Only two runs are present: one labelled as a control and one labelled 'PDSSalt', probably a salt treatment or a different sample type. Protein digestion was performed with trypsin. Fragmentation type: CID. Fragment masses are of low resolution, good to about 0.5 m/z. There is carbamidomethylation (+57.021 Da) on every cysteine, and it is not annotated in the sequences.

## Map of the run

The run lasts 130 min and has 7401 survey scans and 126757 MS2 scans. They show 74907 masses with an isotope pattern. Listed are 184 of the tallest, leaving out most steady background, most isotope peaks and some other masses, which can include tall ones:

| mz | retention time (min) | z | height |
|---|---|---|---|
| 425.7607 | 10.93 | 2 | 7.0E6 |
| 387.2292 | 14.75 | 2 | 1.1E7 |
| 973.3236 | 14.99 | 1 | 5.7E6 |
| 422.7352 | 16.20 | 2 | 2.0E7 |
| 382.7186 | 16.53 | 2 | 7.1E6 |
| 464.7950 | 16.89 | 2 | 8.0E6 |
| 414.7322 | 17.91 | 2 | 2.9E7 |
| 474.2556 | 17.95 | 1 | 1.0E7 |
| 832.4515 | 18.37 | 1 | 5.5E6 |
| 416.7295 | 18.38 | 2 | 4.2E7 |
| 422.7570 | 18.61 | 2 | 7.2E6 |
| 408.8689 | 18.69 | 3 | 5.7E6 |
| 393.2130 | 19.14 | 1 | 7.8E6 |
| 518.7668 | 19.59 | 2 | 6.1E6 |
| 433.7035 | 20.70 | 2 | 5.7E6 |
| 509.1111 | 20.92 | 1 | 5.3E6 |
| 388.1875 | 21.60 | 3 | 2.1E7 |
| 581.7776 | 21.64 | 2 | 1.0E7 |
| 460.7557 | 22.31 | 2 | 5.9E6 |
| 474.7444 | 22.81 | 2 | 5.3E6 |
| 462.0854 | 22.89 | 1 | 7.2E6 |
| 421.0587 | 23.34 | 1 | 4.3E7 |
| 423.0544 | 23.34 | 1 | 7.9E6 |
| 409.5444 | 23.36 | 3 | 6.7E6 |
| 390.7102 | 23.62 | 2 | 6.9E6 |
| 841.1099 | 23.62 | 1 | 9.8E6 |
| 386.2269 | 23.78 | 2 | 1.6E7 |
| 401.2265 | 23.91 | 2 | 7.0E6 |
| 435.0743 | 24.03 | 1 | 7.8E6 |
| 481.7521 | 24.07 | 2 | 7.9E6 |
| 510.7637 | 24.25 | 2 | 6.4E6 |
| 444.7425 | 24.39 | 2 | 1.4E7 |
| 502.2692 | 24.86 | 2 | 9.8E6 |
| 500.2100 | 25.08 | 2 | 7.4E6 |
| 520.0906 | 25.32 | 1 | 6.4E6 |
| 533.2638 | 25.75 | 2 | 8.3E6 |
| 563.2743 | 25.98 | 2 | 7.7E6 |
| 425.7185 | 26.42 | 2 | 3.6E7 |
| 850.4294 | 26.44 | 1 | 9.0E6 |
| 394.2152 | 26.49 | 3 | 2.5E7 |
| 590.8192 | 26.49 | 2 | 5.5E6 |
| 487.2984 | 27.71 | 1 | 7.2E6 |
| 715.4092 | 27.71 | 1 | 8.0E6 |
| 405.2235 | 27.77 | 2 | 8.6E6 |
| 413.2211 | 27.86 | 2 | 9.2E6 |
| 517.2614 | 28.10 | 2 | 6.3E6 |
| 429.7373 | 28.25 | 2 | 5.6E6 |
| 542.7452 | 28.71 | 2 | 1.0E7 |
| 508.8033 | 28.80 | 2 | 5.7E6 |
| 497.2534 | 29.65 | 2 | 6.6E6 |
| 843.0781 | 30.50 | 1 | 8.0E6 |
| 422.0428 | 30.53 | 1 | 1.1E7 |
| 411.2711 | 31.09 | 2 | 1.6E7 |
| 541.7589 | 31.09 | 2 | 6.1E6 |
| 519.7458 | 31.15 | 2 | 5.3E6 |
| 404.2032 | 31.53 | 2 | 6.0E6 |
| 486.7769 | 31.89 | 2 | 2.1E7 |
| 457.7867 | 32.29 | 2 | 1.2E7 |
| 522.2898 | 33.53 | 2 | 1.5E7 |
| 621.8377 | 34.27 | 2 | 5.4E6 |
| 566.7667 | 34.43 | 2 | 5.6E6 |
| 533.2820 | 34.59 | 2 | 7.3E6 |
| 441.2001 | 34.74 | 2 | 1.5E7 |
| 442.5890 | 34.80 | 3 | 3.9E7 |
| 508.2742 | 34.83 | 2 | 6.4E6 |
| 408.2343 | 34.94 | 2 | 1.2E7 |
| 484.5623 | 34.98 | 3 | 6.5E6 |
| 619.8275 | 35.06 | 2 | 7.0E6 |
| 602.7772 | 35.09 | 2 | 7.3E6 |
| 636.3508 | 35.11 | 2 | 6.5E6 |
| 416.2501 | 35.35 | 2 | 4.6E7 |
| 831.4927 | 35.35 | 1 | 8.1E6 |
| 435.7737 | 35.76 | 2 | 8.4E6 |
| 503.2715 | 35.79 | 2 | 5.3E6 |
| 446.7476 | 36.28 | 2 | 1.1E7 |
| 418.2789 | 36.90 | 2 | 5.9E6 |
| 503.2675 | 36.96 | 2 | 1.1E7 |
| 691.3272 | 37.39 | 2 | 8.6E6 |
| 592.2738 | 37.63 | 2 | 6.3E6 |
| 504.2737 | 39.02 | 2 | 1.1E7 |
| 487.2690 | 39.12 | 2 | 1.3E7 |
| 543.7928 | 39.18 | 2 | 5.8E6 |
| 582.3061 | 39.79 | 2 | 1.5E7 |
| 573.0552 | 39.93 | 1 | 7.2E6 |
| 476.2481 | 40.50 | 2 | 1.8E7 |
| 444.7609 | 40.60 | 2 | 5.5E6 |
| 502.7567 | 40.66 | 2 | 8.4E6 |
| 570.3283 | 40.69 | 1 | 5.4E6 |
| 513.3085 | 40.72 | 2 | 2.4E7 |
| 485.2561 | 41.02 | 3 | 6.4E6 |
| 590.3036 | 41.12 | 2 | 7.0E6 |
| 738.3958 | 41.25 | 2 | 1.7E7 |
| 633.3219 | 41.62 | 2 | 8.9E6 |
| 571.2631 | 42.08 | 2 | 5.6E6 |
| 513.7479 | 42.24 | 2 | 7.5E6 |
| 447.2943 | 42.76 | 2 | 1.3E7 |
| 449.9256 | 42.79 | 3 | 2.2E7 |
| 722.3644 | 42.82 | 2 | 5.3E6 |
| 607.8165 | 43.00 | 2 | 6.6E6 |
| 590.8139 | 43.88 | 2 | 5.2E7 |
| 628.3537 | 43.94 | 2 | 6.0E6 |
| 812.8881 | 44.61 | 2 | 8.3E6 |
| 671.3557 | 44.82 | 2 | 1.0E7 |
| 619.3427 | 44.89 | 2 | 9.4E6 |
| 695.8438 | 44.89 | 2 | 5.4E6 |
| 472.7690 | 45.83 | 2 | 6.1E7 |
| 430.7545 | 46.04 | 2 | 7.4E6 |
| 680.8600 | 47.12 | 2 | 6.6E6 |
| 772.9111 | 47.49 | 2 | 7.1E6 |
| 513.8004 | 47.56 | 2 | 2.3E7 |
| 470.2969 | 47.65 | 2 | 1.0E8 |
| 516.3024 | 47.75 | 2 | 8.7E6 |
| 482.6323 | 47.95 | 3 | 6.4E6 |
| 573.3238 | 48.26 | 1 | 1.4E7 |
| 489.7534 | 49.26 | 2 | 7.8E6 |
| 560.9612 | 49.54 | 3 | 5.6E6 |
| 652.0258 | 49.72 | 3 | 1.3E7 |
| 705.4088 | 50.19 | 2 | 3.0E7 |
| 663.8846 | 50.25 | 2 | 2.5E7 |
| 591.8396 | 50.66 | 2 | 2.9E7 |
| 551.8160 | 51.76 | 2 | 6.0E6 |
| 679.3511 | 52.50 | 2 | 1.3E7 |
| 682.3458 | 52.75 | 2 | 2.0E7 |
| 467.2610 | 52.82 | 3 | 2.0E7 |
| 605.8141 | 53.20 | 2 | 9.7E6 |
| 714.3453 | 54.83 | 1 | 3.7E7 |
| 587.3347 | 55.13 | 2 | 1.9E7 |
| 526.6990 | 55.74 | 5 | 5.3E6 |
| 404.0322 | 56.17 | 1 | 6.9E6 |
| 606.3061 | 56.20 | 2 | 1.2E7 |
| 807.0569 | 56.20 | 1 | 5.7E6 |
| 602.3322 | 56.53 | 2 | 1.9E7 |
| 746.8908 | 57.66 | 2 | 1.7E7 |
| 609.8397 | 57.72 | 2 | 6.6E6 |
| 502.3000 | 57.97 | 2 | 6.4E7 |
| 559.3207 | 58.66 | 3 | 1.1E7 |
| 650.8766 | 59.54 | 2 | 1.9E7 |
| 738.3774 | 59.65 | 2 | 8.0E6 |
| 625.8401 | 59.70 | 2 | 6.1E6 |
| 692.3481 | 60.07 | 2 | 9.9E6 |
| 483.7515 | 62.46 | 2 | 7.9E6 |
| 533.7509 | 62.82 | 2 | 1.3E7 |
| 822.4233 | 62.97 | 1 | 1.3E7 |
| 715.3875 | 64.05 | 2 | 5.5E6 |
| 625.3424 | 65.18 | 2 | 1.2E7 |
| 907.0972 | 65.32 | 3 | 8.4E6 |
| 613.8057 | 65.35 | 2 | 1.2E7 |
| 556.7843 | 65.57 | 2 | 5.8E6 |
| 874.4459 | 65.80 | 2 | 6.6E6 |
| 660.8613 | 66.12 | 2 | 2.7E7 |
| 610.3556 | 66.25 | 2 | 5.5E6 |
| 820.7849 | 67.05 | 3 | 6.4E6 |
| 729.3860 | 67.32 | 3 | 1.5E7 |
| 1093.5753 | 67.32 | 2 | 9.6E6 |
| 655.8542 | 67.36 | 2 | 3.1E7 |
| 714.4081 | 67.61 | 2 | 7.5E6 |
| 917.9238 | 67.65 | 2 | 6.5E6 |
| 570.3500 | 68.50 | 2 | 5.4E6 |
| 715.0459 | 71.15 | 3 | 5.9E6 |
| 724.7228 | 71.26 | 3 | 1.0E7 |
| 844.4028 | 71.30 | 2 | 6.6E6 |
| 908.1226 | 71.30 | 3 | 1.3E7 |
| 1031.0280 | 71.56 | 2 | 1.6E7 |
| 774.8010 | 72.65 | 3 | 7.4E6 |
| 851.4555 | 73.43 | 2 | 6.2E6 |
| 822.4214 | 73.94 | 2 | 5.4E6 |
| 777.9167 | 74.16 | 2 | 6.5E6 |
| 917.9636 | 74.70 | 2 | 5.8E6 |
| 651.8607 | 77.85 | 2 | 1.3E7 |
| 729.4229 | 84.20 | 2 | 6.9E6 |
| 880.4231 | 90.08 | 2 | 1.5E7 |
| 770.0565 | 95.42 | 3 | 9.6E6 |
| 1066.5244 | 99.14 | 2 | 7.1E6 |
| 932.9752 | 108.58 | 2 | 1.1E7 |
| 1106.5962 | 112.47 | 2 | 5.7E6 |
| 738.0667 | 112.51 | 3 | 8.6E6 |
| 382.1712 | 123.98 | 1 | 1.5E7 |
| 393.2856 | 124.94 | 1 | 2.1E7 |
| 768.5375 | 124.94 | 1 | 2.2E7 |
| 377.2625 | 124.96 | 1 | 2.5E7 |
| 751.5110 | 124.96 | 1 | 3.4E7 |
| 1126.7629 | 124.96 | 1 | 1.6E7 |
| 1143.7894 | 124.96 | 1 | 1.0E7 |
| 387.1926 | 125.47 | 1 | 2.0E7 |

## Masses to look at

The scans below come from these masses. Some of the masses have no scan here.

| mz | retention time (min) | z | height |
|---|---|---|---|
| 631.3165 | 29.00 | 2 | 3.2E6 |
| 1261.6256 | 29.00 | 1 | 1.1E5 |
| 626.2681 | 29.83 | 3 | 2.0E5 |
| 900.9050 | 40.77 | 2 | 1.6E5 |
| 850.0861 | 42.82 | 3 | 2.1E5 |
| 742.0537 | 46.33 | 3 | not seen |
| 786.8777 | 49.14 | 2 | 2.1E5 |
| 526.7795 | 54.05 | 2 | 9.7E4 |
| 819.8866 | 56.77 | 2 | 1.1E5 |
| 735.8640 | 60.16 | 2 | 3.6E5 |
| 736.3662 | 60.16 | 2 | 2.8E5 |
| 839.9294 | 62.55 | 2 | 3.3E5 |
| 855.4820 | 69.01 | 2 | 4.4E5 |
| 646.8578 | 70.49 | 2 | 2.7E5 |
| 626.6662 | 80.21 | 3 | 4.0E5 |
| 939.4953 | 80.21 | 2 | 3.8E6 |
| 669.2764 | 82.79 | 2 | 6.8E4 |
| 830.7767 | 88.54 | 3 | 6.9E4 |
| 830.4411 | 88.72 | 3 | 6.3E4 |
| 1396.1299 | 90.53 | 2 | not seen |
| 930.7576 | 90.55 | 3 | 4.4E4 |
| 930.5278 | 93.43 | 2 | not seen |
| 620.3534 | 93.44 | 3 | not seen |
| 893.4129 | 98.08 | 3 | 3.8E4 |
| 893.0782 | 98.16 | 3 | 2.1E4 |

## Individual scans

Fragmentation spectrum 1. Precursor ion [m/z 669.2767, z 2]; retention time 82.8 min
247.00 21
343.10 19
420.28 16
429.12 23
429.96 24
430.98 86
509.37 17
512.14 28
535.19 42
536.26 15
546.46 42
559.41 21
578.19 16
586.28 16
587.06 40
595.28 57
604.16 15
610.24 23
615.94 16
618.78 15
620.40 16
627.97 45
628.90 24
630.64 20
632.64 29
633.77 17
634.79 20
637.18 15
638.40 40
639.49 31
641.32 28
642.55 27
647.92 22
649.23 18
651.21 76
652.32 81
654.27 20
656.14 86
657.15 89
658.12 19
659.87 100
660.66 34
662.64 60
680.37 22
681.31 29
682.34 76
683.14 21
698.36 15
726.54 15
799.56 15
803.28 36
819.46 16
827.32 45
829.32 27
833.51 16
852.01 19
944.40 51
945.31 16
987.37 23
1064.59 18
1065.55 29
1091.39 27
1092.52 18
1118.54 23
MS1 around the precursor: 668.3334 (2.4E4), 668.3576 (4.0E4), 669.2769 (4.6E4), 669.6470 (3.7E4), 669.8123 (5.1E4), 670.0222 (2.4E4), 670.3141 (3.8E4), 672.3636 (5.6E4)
Fragment ions: 420.28 is y4, 535.19 is y5, 682.34 is y6, 829.32 is y7, 944.40 is y8, 1091.39 is y9, 546.46 is y9++, 247.00 is b2, 656.14 is b5, 803.28 is b6, 536.26 is y5 isotope, 945.31 is y8 isotope, 1092.52 is y9 isotope
Peptide matches: {"DMFDFFDTSGR": "secure"}

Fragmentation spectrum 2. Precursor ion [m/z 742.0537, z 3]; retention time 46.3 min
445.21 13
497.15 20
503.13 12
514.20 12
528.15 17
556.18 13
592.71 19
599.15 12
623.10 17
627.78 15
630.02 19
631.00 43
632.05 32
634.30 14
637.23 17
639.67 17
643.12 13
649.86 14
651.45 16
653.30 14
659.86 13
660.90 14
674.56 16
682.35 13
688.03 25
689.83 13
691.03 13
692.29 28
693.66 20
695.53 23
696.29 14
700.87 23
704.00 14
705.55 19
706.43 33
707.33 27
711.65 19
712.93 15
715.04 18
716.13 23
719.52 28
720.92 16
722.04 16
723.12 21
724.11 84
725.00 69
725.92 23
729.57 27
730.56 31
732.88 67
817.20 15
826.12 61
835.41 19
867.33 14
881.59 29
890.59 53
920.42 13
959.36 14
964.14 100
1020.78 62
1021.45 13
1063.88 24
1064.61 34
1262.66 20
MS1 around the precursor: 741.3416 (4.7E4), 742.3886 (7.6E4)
Fragment ions: 835.41 is y8, 1064.61 is y10, 1262.66 is y12, 826.12 is y15++, 890.59 is y16++, 964.14 is y17++, 1020.78 is y18++, 445.21 is b4, 695.53 is b12++, 556.18 is b5-H2O
Peptide matches: {"PSLFEYPKPTTQQTTTSAVK": "secure"}

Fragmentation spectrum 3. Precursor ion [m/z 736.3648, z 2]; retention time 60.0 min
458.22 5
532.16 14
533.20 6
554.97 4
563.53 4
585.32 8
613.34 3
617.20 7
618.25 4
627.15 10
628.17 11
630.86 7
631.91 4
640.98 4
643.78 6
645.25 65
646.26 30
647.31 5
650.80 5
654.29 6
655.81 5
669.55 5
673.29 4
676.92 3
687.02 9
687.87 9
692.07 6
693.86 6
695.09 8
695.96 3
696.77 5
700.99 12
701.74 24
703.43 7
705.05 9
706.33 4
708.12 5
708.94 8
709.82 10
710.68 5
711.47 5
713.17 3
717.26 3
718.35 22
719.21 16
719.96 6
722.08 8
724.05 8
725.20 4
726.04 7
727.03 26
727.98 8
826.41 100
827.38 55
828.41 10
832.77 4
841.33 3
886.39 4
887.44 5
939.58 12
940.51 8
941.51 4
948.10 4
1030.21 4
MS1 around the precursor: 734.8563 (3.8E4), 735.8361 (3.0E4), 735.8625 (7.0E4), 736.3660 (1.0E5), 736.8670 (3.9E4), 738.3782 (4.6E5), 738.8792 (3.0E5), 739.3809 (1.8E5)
Fragment ions: 585.32 is y5, 826.41 is y8, 939.58 is y9, 532.16 is b4, 645.25 is b5, 886.39 is b8, 654.29 is y6-H2O, 617.20 is a5, 727.03 is prec-H2O++, 533.20 is b4 isotope, 646.26 is b5 isotope, 827.38 is y8 isotope, 940.51 is y9 isotope
Peptide matches: {"DTEWLPGSPEAIR selected as M+1": "uncertain"}

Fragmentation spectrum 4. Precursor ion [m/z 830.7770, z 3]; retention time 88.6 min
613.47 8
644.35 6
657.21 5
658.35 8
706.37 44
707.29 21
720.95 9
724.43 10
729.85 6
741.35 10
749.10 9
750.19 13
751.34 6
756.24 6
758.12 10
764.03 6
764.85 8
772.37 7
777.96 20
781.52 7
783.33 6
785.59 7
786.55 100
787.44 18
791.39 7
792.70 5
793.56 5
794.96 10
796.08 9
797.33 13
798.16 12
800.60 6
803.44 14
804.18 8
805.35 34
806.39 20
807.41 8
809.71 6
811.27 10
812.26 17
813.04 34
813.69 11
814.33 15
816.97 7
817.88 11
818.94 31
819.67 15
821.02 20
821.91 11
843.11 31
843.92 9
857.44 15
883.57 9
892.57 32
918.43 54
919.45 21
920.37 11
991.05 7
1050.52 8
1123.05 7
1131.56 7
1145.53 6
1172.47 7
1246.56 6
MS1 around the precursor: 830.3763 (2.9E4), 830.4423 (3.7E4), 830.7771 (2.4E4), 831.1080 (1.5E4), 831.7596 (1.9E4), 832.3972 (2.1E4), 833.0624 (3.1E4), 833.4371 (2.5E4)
Fragment ions: 706.37 is y6, 805.35 is y7, 918.43 is y8, 1145.53 is y10, 1246.56 is y11, 781.52 is y14++, 816.97 is y15++, 1131.56 is y21++, 657.21 is b6, 857.44 is b8, 729.85 is b14++, 786.55 is b15++, 843.11 is b16++, 892.57 is b17++, 741.35 is b7-NH3, 613.47 is b12-H2O++, 720.95 is b14-H2O++, 883.57 is b17-H2O++, 707.29 is y6 isotope, 806.39 is y7 isotope, 919.45 is y8 isotope
Peptide matches: {"NLTNDVTVADTVTNIIVPTFDVK selected as M+1": "probable"}

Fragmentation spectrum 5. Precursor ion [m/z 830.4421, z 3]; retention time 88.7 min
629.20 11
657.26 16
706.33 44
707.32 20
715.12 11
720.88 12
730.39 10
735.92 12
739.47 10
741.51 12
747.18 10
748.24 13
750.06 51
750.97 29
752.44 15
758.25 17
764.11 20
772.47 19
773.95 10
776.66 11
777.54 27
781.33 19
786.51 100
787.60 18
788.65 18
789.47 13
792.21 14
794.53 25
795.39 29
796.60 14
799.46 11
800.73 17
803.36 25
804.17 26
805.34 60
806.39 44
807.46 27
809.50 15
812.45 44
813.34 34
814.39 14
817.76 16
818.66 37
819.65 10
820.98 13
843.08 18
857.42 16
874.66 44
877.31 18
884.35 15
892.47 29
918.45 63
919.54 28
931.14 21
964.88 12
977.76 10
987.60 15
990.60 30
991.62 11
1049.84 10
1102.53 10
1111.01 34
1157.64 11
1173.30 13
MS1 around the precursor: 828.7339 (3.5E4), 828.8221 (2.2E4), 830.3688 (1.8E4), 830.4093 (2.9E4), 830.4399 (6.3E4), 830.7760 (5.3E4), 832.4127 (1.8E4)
Fragment ions: 706.33 is y6, 805.34 is y7, 918.45 is y8, 781.33 is y14++, 657.26 is b6, 758.25 is b7, 857.42 is b8, 786.51 is b15++, 843.08 is b16++, 892.47 is b17++, 707.32 is y6 isotope, 919.54 is y8 isotope
Peptide matches: {"NLTNDVTVADTVTNIIVPTFDVK": "probable"}

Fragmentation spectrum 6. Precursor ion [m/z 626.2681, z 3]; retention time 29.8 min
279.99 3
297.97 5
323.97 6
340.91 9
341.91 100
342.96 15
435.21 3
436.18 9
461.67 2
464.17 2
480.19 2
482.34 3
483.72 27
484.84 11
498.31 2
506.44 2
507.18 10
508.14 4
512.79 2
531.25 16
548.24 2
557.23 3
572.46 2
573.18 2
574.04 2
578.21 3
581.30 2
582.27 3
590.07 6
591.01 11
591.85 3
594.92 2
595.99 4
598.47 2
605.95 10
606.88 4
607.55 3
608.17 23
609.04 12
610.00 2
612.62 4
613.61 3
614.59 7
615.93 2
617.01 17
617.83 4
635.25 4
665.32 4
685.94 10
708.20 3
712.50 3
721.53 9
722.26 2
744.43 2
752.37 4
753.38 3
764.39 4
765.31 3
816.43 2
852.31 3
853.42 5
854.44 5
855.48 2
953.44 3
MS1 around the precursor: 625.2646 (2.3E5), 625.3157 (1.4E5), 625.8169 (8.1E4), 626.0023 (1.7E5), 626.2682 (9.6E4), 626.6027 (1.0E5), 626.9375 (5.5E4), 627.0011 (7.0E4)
Fragment ions: 436.18 is y3, 507.18 is y4, 635.25 is y5, 764.39 is y6, 685.94 is b11++, 721.53 is b12++, 508.14 is y4 isotope
Peptide matches: {"FYHQASESYEQACTR": "secure"}

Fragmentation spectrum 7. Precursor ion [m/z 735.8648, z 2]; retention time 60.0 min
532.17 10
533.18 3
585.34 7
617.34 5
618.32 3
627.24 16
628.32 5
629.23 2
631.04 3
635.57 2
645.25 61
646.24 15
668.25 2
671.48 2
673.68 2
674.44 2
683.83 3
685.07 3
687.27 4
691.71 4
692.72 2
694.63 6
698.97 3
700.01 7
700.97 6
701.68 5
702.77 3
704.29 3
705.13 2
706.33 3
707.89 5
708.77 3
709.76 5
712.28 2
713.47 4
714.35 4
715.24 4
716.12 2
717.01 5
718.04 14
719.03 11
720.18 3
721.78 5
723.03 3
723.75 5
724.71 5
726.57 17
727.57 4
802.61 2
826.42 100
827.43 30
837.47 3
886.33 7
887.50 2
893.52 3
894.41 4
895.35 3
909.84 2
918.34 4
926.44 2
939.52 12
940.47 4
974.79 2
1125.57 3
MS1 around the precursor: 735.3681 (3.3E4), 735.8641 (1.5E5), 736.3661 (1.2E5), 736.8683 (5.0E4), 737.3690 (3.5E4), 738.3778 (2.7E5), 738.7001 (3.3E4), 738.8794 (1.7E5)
Fragment ions: 585.34 is y5, 826.42 is y8, 939.52 is y9, 1125.57 is y10, 532.17 is b4, 645.25 is b5, 886.33 is b8, 627.24 is b5-H2O, 617.34 is a5, 726.57 is prec-H2O++, 533.18 is b4 isotope, 628.32 is b5-H2O isotope, 646.24 is b5 isotope, 827.43 is y8 isotope, 887.50 is b8 isotope, 940.47 is y9 isotope
Peptide matches: {"DTEWLPGSPEAIR": "favoured"}

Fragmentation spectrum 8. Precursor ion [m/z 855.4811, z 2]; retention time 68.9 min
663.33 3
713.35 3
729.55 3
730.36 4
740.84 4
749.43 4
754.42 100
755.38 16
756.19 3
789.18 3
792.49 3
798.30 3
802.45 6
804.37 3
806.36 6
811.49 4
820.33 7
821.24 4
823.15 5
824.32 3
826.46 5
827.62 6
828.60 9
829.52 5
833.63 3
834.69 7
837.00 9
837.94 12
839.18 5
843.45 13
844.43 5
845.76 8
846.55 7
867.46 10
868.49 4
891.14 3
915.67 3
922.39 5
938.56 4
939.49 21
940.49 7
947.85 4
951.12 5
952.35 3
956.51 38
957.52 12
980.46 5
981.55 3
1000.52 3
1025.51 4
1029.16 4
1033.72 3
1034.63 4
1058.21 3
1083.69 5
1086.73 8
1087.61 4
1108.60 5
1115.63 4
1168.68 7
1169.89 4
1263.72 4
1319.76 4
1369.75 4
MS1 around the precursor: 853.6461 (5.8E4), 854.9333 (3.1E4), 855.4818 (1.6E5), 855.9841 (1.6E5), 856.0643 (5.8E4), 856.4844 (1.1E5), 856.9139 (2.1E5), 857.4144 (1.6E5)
Fragment ions: 754.42 is y7, 867.46 is y8, 980.46 is y9, 1108.60 is y10, 1369.75 is y12, 730.36 is b6, 843.45 is b7, 956.51 is b8, 1263.72 is b11, 713.35 is b6-NH3, 826.46 is b7-NH3, 938.56 is b8-H2O, 939.49 is b8-NH3, 755.38 is y7 isotope, 844.43 is b7 isotope, 868.49 is y8 isotope, 940.49 is b8-NH3 isotope, 957.52 is b8 isotope, 981.55 is y9 isotope
Peptide matches: {"LVQNFQLLPPLGQDK": "secure"}

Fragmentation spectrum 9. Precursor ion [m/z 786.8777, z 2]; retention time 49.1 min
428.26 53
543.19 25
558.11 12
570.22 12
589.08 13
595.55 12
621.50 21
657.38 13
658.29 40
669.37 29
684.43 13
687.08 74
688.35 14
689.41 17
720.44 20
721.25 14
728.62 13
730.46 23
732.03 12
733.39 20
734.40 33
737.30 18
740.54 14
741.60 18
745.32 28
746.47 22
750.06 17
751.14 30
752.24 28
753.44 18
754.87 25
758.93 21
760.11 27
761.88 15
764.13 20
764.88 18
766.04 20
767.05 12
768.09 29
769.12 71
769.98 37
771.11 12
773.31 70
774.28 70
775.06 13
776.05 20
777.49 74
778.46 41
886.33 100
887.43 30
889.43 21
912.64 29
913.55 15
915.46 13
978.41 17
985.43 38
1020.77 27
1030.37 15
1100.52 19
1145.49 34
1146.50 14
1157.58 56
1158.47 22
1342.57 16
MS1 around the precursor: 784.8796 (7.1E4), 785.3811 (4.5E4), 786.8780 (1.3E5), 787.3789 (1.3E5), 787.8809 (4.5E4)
Fragment ions: 428.26 is y4, 543.19 is y5, 658.29 is y6, 773.31 is y7, 886.33 is y8, 985.43 is y9, 1100.52 is y10, 1157.58 is y11, 687.08 is y14++, 730.46 is y15++, 915.46 is b10, 1030.37 is b11, 1145.49 is b12, 570.22 is b7-H2O, 669.37 is b8-H2O, 777.49 is prec-H2O++, 887.43 is y8 isotope, 1146.50 is b12 isotope, 1158.47 is y11 isotope
Peptide matches: {"ISGSAGDVLDDDPVGR": "secure"}

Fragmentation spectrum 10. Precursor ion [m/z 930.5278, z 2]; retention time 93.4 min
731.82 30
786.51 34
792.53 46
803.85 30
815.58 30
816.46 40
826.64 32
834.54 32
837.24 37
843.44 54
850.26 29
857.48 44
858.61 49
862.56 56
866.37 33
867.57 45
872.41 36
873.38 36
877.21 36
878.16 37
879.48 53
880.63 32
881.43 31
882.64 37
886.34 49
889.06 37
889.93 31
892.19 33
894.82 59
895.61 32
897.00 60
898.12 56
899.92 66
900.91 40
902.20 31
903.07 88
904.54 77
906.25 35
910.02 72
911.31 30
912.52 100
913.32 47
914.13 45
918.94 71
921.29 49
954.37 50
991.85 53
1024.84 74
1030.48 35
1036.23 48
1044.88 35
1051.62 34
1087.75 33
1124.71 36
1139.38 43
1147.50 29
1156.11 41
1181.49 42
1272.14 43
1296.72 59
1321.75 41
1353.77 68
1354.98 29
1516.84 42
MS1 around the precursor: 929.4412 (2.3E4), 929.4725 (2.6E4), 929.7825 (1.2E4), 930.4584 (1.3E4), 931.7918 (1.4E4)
Fragment ions: 826.64 is y7, 1296.72 is y11, 1353.77 is y12, 1516.84 is y13, 815.58 is y14++, 921.29 is prec-H2O++
Peptide matches: {"TQIYGPIEMIQILAIR selected as M+1": "favoured"}

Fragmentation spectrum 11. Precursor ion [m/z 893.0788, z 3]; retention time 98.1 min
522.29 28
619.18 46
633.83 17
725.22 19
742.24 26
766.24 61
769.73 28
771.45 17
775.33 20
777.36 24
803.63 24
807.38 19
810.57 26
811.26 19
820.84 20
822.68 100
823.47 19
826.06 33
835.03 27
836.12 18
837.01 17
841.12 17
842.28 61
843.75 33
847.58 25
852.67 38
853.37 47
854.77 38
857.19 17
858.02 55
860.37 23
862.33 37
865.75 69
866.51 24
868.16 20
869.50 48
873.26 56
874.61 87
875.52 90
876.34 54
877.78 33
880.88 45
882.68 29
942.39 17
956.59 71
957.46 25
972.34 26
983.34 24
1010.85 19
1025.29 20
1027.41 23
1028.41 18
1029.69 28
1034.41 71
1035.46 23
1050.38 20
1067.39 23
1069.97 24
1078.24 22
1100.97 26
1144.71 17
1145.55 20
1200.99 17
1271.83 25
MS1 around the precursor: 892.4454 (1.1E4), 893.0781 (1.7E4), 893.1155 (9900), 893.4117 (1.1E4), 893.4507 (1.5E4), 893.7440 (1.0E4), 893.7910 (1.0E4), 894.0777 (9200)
Fragment ions: 619.18 is y5, 766.24 is y6, 1027.41 is y8, 822.68 is y13++, 1025.29 is y16++, 742.24 is b7, 1034.41 is b9, 826.06 is b14++, 956.59 is b16++, 1028.41 is y8 isotope, 1035.46 is b9 isotope
Peptide matches: {"EVGLDDIYEPQDYLNFFCLGNR": "probable"}

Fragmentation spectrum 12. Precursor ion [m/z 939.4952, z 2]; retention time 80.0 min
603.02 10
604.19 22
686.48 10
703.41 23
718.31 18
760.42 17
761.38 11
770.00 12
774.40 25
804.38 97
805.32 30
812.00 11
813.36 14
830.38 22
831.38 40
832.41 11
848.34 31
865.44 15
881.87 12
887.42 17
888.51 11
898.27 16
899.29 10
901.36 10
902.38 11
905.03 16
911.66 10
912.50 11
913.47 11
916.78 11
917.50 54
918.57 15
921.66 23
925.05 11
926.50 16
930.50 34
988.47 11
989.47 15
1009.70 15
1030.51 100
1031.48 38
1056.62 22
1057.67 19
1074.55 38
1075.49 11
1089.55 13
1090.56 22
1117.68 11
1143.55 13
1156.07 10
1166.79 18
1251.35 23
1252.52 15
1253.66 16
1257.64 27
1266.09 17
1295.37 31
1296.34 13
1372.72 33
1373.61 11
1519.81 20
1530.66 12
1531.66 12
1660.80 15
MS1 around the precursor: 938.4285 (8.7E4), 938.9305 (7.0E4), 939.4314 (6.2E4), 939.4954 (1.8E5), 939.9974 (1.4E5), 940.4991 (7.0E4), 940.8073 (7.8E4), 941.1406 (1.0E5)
Fragment ions: 703.41 is y7, 804.38 is y8, 917.50 is y9, 1030.51 is y10, 1143.55 is y11, 1257.64 is y12, 1372.72 is y13, 1519.81 is y14, 760.42 is y14++, 848.34 is b8, 1074.55 is b10, 1660.80 is b16, 718.31 is b7-NH3, 830.38 is b8-H2O, 831.38 is b8-NH3, 1056.62 is b10-H2O, 1530.66 is b15-NH3, 930.50 is prec-H2O++, 805.32 is y8 isotope, 832.41 is b8-NH3 isotope, 918.57 is y9 isotope, 1031.48 is y10 isotope, 1075.49 is b10 isotope, 1373.61 is y13 isotope, 1531.66 is b15-NH3 isotope
Peptide matches: {"SGTLFDNILITDDAALAK": "secure"}

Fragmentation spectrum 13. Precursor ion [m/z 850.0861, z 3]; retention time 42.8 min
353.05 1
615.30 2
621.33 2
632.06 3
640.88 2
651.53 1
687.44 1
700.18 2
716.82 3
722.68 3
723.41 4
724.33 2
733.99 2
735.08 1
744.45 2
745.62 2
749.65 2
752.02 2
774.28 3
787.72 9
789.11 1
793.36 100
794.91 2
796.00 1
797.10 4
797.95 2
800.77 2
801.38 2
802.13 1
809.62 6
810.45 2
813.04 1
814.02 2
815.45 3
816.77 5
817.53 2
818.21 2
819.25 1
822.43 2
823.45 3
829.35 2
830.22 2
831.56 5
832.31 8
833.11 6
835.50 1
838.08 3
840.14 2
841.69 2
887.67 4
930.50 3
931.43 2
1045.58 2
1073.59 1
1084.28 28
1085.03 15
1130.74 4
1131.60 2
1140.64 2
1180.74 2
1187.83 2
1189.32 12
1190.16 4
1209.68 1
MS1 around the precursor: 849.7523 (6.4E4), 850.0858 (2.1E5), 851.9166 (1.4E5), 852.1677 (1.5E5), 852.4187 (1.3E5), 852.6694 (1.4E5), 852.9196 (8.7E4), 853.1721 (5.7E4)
Fragment ions: 774.28 is y6, 930.50 is y8, 1084.28 is y20++, 1189.32 is y22++, 793.36 is y22+++, 716.82 is b14++, 809.62 is b16++, 838.08 is b17++, 887.67 is b18++, 1130.74 is b22++, 931.43 is y8 isotope
Peptide matches: {"VAPLPEDRPAEEGAGQGVNEQDLR selected as M+1": "probable"}

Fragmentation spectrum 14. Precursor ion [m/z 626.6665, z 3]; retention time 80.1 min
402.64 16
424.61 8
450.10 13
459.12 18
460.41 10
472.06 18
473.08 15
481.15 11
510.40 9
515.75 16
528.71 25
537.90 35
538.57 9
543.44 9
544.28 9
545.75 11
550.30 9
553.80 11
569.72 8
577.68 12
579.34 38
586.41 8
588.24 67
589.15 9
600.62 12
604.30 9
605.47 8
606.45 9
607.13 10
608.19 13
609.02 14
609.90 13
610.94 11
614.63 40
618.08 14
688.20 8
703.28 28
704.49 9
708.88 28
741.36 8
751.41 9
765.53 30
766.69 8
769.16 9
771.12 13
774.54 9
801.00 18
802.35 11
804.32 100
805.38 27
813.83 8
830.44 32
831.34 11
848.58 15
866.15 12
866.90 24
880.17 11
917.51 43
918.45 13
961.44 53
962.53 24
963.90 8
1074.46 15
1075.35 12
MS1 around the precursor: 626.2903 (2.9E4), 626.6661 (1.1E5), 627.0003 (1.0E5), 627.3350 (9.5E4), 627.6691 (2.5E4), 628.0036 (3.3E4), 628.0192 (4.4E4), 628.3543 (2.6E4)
The same neutral mass as scan 12, in a different charge state and at about the same time. Shared peaks include that scan's b10, y7, y8 and y9.
Fragment ions: 588.24 is y6, 703.28 is y7, 804.32 is y8, 917.51 is y9, 459.12 is y9++, 515.75 is y10++, 424.61 is b8++, 961.44 is b9, 481.15 is b9++, 1074.46 is b10, 537.90 is b10++, 774.54 is b15++, 579.34 is b11-H2O++, 765.53 is b15-H2O++, 589.15 is y6 isotope, 805.38 is y8 isotope, 918.45 is y9 isotope, 962.53 is b9 isotope, 1075.35 is b10 isotope
Peptide matches: {"SGTLFDNILITDDAALAK": "probable"}

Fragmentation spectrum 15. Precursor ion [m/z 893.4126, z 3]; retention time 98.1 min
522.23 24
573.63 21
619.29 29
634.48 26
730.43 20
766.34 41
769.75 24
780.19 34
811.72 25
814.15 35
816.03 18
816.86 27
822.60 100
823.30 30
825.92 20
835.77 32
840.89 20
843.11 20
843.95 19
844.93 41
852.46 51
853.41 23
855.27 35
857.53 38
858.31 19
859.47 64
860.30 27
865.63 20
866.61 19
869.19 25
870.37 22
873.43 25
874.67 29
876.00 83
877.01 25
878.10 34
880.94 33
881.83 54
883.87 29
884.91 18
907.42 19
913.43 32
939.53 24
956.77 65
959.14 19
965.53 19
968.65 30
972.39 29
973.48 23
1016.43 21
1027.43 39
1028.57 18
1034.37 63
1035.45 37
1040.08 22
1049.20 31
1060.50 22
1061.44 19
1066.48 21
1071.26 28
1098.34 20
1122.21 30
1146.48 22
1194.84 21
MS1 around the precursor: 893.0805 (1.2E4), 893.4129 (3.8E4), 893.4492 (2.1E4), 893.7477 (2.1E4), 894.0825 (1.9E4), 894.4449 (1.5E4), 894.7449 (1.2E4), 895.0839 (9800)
Fragment ions: 619.29 is y5, 766.34 is y6, 913.43 is y7, 1027.43 is y8, 822.60 is y13++, 968.65 is y15++, 1034.37 is b9, 825.92 is b14++, 956.77 is b16++, 816.86 is b14-H2O++, 1028.57 is y8 isotope, 1035.45 is b9 isotope
Peptide matches: {"EVGLDDIYEPQDYLNFFCLGNR selected as M+1": "probable"}

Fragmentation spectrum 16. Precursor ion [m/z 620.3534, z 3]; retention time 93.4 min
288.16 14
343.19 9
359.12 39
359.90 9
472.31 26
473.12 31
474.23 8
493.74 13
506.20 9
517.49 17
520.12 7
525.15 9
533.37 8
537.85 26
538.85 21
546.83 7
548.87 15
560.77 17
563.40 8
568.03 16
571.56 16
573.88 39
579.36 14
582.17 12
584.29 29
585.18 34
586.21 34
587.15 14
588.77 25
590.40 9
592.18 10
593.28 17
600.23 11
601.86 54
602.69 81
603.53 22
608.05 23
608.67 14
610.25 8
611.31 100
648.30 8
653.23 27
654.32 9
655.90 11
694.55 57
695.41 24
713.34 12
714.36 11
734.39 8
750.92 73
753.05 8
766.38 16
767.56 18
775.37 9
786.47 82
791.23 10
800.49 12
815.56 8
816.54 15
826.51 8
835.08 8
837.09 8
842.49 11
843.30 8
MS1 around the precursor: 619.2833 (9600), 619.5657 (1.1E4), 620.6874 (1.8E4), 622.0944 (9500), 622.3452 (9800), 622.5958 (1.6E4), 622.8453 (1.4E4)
Fragment ions: 288.16 is y2, 359.12 is y3, 472.31 is y4, 585.18 is y5, 713.34 is y6, 826.51 is y7, 600.23 is y10++, 815.56 is y14++, 343.19 is b3, 506.20 is b4, 517.49 is b9++, 573.88 is b10++, 694.55 is b12++, 750.92 is b13++, 786.47 is b14++
Peptide matches: {"TQIYGPIEMIQILAIR": "secure"}

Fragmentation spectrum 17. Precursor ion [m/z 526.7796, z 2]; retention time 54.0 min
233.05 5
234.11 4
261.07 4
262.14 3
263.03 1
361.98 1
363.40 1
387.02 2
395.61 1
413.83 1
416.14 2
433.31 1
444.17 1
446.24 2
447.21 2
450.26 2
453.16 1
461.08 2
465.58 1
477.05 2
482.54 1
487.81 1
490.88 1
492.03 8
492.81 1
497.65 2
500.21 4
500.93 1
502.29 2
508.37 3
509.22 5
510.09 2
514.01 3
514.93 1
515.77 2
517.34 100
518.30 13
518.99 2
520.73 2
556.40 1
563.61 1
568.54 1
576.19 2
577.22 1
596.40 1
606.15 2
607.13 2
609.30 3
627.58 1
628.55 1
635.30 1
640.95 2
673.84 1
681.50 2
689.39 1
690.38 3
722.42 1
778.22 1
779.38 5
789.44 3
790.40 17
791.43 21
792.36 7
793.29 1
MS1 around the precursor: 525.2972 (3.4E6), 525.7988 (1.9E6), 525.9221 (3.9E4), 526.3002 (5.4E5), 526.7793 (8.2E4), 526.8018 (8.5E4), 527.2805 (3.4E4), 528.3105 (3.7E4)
Fragment ions: no assignments
Peptide matches: unidentified

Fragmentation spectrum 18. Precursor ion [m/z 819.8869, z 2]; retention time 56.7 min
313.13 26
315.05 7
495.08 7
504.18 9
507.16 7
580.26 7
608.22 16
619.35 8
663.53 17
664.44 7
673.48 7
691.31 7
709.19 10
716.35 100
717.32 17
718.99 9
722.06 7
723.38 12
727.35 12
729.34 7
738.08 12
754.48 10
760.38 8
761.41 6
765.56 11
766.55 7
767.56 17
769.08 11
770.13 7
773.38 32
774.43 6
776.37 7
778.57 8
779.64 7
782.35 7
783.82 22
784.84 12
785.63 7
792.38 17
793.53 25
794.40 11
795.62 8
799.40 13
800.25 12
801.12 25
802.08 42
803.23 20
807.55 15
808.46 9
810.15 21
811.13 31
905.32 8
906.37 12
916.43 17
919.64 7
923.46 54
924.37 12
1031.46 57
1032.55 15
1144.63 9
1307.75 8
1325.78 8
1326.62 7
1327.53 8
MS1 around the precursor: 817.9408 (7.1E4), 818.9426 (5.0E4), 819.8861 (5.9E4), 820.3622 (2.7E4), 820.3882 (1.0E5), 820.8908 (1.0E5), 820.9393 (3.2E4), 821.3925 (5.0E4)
Fragment ions: 504.18 is y4, 619.35 is y5, 716.35 is y6, 916.43 is y8, 1031.46 is y9, 1144.63 is y10, 1307.75 is y11, 718.99 is y12++, 495.08 is b4, 608.22 is b5, 723.38 is b6, 923.46 is b8, 799.40 is y7-H2O, 315.05 is b3-NH3, 905.32 is b8-H2O, 580.26 is a5, 811.13 is prec-H2O++, 717.32 is y6 isotope, 924.37 is b8 isotope, 1032.55 is y9 isotope
Peptide matches: {"AMEYIDVTPDVETR": "secure"}

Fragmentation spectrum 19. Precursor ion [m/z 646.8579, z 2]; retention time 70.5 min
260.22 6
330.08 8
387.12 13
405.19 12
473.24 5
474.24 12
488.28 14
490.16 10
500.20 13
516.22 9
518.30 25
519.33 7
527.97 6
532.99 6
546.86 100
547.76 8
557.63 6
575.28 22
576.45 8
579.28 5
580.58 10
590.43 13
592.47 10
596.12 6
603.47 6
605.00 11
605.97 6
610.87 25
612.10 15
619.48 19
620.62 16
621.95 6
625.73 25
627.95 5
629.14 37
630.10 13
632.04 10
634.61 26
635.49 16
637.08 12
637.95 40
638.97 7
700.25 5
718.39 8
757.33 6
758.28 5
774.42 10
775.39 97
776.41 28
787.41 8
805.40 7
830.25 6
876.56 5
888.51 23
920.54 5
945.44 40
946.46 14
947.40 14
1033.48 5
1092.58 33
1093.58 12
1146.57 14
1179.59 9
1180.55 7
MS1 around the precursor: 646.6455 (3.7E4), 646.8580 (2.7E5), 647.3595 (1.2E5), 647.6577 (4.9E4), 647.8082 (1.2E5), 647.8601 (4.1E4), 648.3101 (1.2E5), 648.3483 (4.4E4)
Fragment ions: 260.22 is y2, 488.28 is y4, 575.28 is y5, 775.39 is y7, 888.51 is y8, 945.44 is y9, 473.24 is y9++, 1092.58 is y10, 546.86 is y10++, 1179.59 is y11, 590.43 is y11++, 405.19 is b4, 518.30 is b5, 718.39 is b7, 805.40 is b8, 920.54 is b9, 1033.48 is b10, 1146.57 is b11, 757.33 is y7-H2O, 330.08 is b3-H2O, 387.12 is b4-H2O, 500.20 is b5-H2O, 700.25 is b7-H2O, 787.41 is b8-H2O, 637.95 is prec-H2O++, 519.33 is b5 isotope, 576.45 is y5 isotope, 776.41 is y7 isotope, 946.46 is y9 isotope, 1093.58 is y10 isotope, 1180.55 is y11 isotope
Peptide matches: {"ISFGIEASDLLK": "secure"}

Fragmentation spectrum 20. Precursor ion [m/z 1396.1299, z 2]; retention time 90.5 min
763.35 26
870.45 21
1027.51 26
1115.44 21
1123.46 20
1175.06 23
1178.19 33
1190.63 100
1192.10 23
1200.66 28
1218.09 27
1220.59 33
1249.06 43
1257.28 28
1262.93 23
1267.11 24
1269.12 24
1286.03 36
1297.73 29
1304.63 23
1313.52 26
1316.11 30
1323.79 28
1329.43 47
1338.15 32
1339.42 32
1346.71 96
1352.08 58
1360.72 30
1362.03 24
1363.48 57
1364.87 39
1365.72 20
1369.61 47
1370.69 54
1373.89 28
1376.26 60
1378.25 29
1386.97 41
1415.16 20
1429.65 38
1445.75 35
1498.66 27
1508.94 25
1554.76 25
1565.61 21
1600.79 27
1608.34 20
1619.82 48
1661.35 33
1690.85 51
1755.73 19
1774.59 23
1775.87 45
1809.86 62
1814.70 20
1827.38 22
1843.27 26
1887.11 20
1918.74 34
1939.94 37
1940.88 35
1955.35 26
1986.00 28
Fragment ions: 763.35 is y6, 1027.51 is y8, 1190.63 is y9, 1346.71 is y11, 1445.75 is y12, 1939.94 is y16, 1600.79 is b15, 1386.97 is prec-H2O++, 1940.88 is y16 isotope
Peptide matches: {"QGDTSYAQMFTDVGVYYTPACIFR selected as M+1": "favoured"}

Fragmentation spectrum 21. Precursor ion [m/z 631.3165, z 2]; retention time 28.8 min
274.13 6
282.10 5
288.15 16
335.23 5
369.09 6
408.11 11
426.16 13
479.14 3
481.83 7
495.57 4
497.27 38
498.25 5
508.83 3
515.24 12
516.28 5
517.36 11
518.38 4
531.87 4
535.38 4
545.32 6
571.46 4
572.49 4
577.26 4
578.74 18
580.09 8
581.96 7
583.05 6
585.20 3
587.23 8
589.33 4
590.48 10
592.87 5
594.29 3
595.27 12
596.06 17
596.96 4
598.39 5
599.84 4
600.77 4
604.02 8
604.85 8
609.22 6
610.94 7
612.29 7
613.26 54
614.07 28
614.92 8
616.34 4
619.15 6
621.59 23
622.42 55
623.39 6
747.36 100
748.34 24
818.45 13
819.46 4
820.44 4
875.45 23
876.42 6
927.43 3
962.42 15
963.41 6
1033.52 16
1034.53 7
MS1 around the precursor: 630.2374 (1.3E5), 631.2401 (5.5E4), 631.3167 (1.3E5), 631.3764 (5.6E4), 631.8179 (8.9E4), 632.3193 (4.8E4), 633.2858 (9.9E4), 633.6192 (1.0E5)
Fragment ions: 335.23 is y3, 535.38 is y5, 747.36 is y7, 818.45 is y8, 875.45 is y9, 962.42 is y10, 1033.52 is y11, 515.24 is b6, 612.29 is b7, 927.43 is b10, 282.10 is b3-H2O, 369.09 is b4-H2O, 426.16 is b5-H2O, 497.27 is b6-H2O, 594.29 is b7-H2O, 517.36 is y11++ or y5-H2O, 622.42 is prec-H2O++, 498.25 is b6-H2O isotope, 516.28 is b6 isotope, 748.34 is y7 isotope, 819.46 is y8 isotope, 876.42 is y9 isotope, 963.41 is y10 isotope, 1034.53 is y11 isotope
Peptide matches: {"EVASGAPDSLTSK": "secure"}

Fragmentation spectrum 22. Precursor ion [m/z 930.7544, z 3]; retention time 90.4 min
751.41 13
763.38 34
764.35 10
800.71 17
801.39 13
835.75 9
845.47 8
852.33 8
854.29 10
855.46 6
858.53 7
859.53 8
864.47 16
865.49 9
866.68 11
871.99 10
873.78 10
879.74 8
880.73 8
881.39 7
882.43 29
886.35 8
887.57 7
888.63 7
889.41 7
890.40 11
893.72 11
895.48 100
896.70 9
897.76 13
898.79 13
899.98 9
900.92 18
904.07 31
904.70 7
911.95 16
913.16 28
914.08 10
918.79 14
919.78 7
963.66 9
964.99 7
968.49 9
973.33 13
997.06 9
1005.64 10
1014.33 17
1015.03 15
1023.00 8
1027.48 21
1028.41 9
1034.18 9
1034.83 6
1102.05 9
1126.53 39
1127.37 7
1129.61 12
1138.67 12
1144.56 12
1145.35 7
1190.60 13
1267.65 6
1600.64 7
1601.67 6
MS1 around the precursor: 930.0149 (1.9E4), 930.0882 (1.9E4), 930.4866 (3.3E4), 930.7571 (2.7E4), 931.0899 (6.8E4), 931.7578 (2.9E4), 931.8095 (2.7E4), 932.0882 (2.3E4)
Fragment ions: 763.38 is y6, 864.47 is y7, 1027.48 is y8, 1190.60 is y9, 1129.61 is b10, 751.41 is b14++, 1600.64 is b15, 882.43 is b16++, 1005.64 is b18-H2O++, 764.35 is y6 isotope, 865.49 is y7 isotope, 1028.41 is y8 isotope, 1601.67 is b15 isotope
Peptide matches: {"QGDTSYAQMFTDVGVYYTPACIFR": "probable"}

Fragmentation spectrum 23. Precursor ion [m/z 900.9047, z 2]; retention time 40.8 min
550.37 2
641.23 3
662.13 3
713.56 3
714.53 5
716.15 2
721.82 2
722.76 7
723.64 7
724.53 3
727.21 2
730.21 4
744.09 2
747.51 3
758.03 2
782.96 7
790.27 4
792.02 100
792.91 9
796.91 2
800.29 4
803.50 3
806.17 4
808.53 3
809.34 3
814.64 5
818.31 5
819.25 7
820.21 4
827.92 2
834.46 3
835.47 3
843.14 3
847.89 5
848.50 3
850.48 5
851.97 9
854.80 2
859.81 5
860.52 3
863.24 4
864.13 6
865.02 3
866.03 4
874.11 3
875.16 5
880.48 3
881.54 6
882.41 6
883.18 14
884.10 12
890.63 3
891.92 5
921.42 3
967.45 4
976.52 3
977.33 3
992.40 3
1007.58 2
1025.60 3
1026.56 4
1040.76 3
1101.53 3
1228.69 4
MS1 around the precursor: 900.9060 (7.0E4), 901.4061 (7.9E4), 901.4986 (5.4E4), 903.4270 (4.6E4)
Fragment ions: 834.46 is y8, 921.42 is y9, 992.40 is y10, 792.02 is y16++, 809.34 is b8, 880.48 is b9, 967.45 is b10
Peptide matches: {"FAPGGESYASGSEDGTIR": "outside chance"}

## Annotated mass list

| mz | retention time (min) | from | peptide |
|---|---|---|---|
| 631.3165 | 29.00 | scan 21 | EVASGAPDSLTSK |
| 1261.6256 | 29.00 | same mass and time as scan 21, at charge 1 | EVASGAPDSLTSK |
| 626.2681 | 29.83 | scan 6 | FYHQASESYEQACTR |
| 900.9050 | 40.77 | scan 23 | FAPGGESYASGSEDGTIR (only a guess) |
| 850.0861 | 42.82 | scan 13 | VAPLPEDRPAEEGAGQGVNEQDLR selected as M+1 |
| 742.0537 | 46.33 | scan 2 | PSLFEYPKPTTQQTTTSAVK |
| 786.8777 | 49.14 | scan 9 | ISGSAGDVLDDDPVGR |
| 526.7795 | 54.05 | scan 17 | not assigned |
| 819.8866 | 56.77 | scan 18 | AMEYIDVTPDVETR |
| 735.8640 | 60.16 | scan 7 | DTEWLPGSPEAIR (uncertain) |
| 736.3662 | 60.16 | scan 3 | DTEWLPGSPEAIR selected as M+1 (uncertain) |
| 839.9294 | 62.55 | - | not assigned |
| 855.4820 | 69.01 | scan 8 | LVQNFQLLPPLGQDK |
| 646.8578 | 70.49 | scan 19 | ISFGIEASDLLK |
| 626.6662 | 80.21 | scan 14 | SGTLFDNILITDDAALAK |
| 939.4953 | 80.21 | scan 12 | SGTLFDNILITDDAALAK |
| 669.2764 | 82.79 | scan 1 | DMFDFFDTSGR |
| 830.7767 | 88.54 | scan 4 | NLTNDVTVADTVTNIIVPTFDVK selected as M+1 |
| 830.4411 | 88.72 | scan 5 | NLTNDVTVADTVTNIIVPTFDVK |
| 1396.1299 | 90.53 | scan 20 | QGDTSYAQMFTDVGVYYTPACIFR selected as M+1 (uncertain) |
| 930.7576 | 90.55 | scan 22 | QGDTSYAQMFTDVGVYYTPACIFR |
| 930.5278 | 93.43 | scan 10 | TQIYGPIEMIQILAIR selected as M+1 (uncertain) |
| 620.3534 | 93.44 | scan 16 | TQIYGPIEMIQILAIR |
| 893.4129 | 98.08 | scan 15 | EVGLDDIYEPQDYLNFFCLGNR selected as M+1 |
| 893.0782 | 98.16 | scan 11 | EVGLDDIYEPQDYLNFFCLGNR |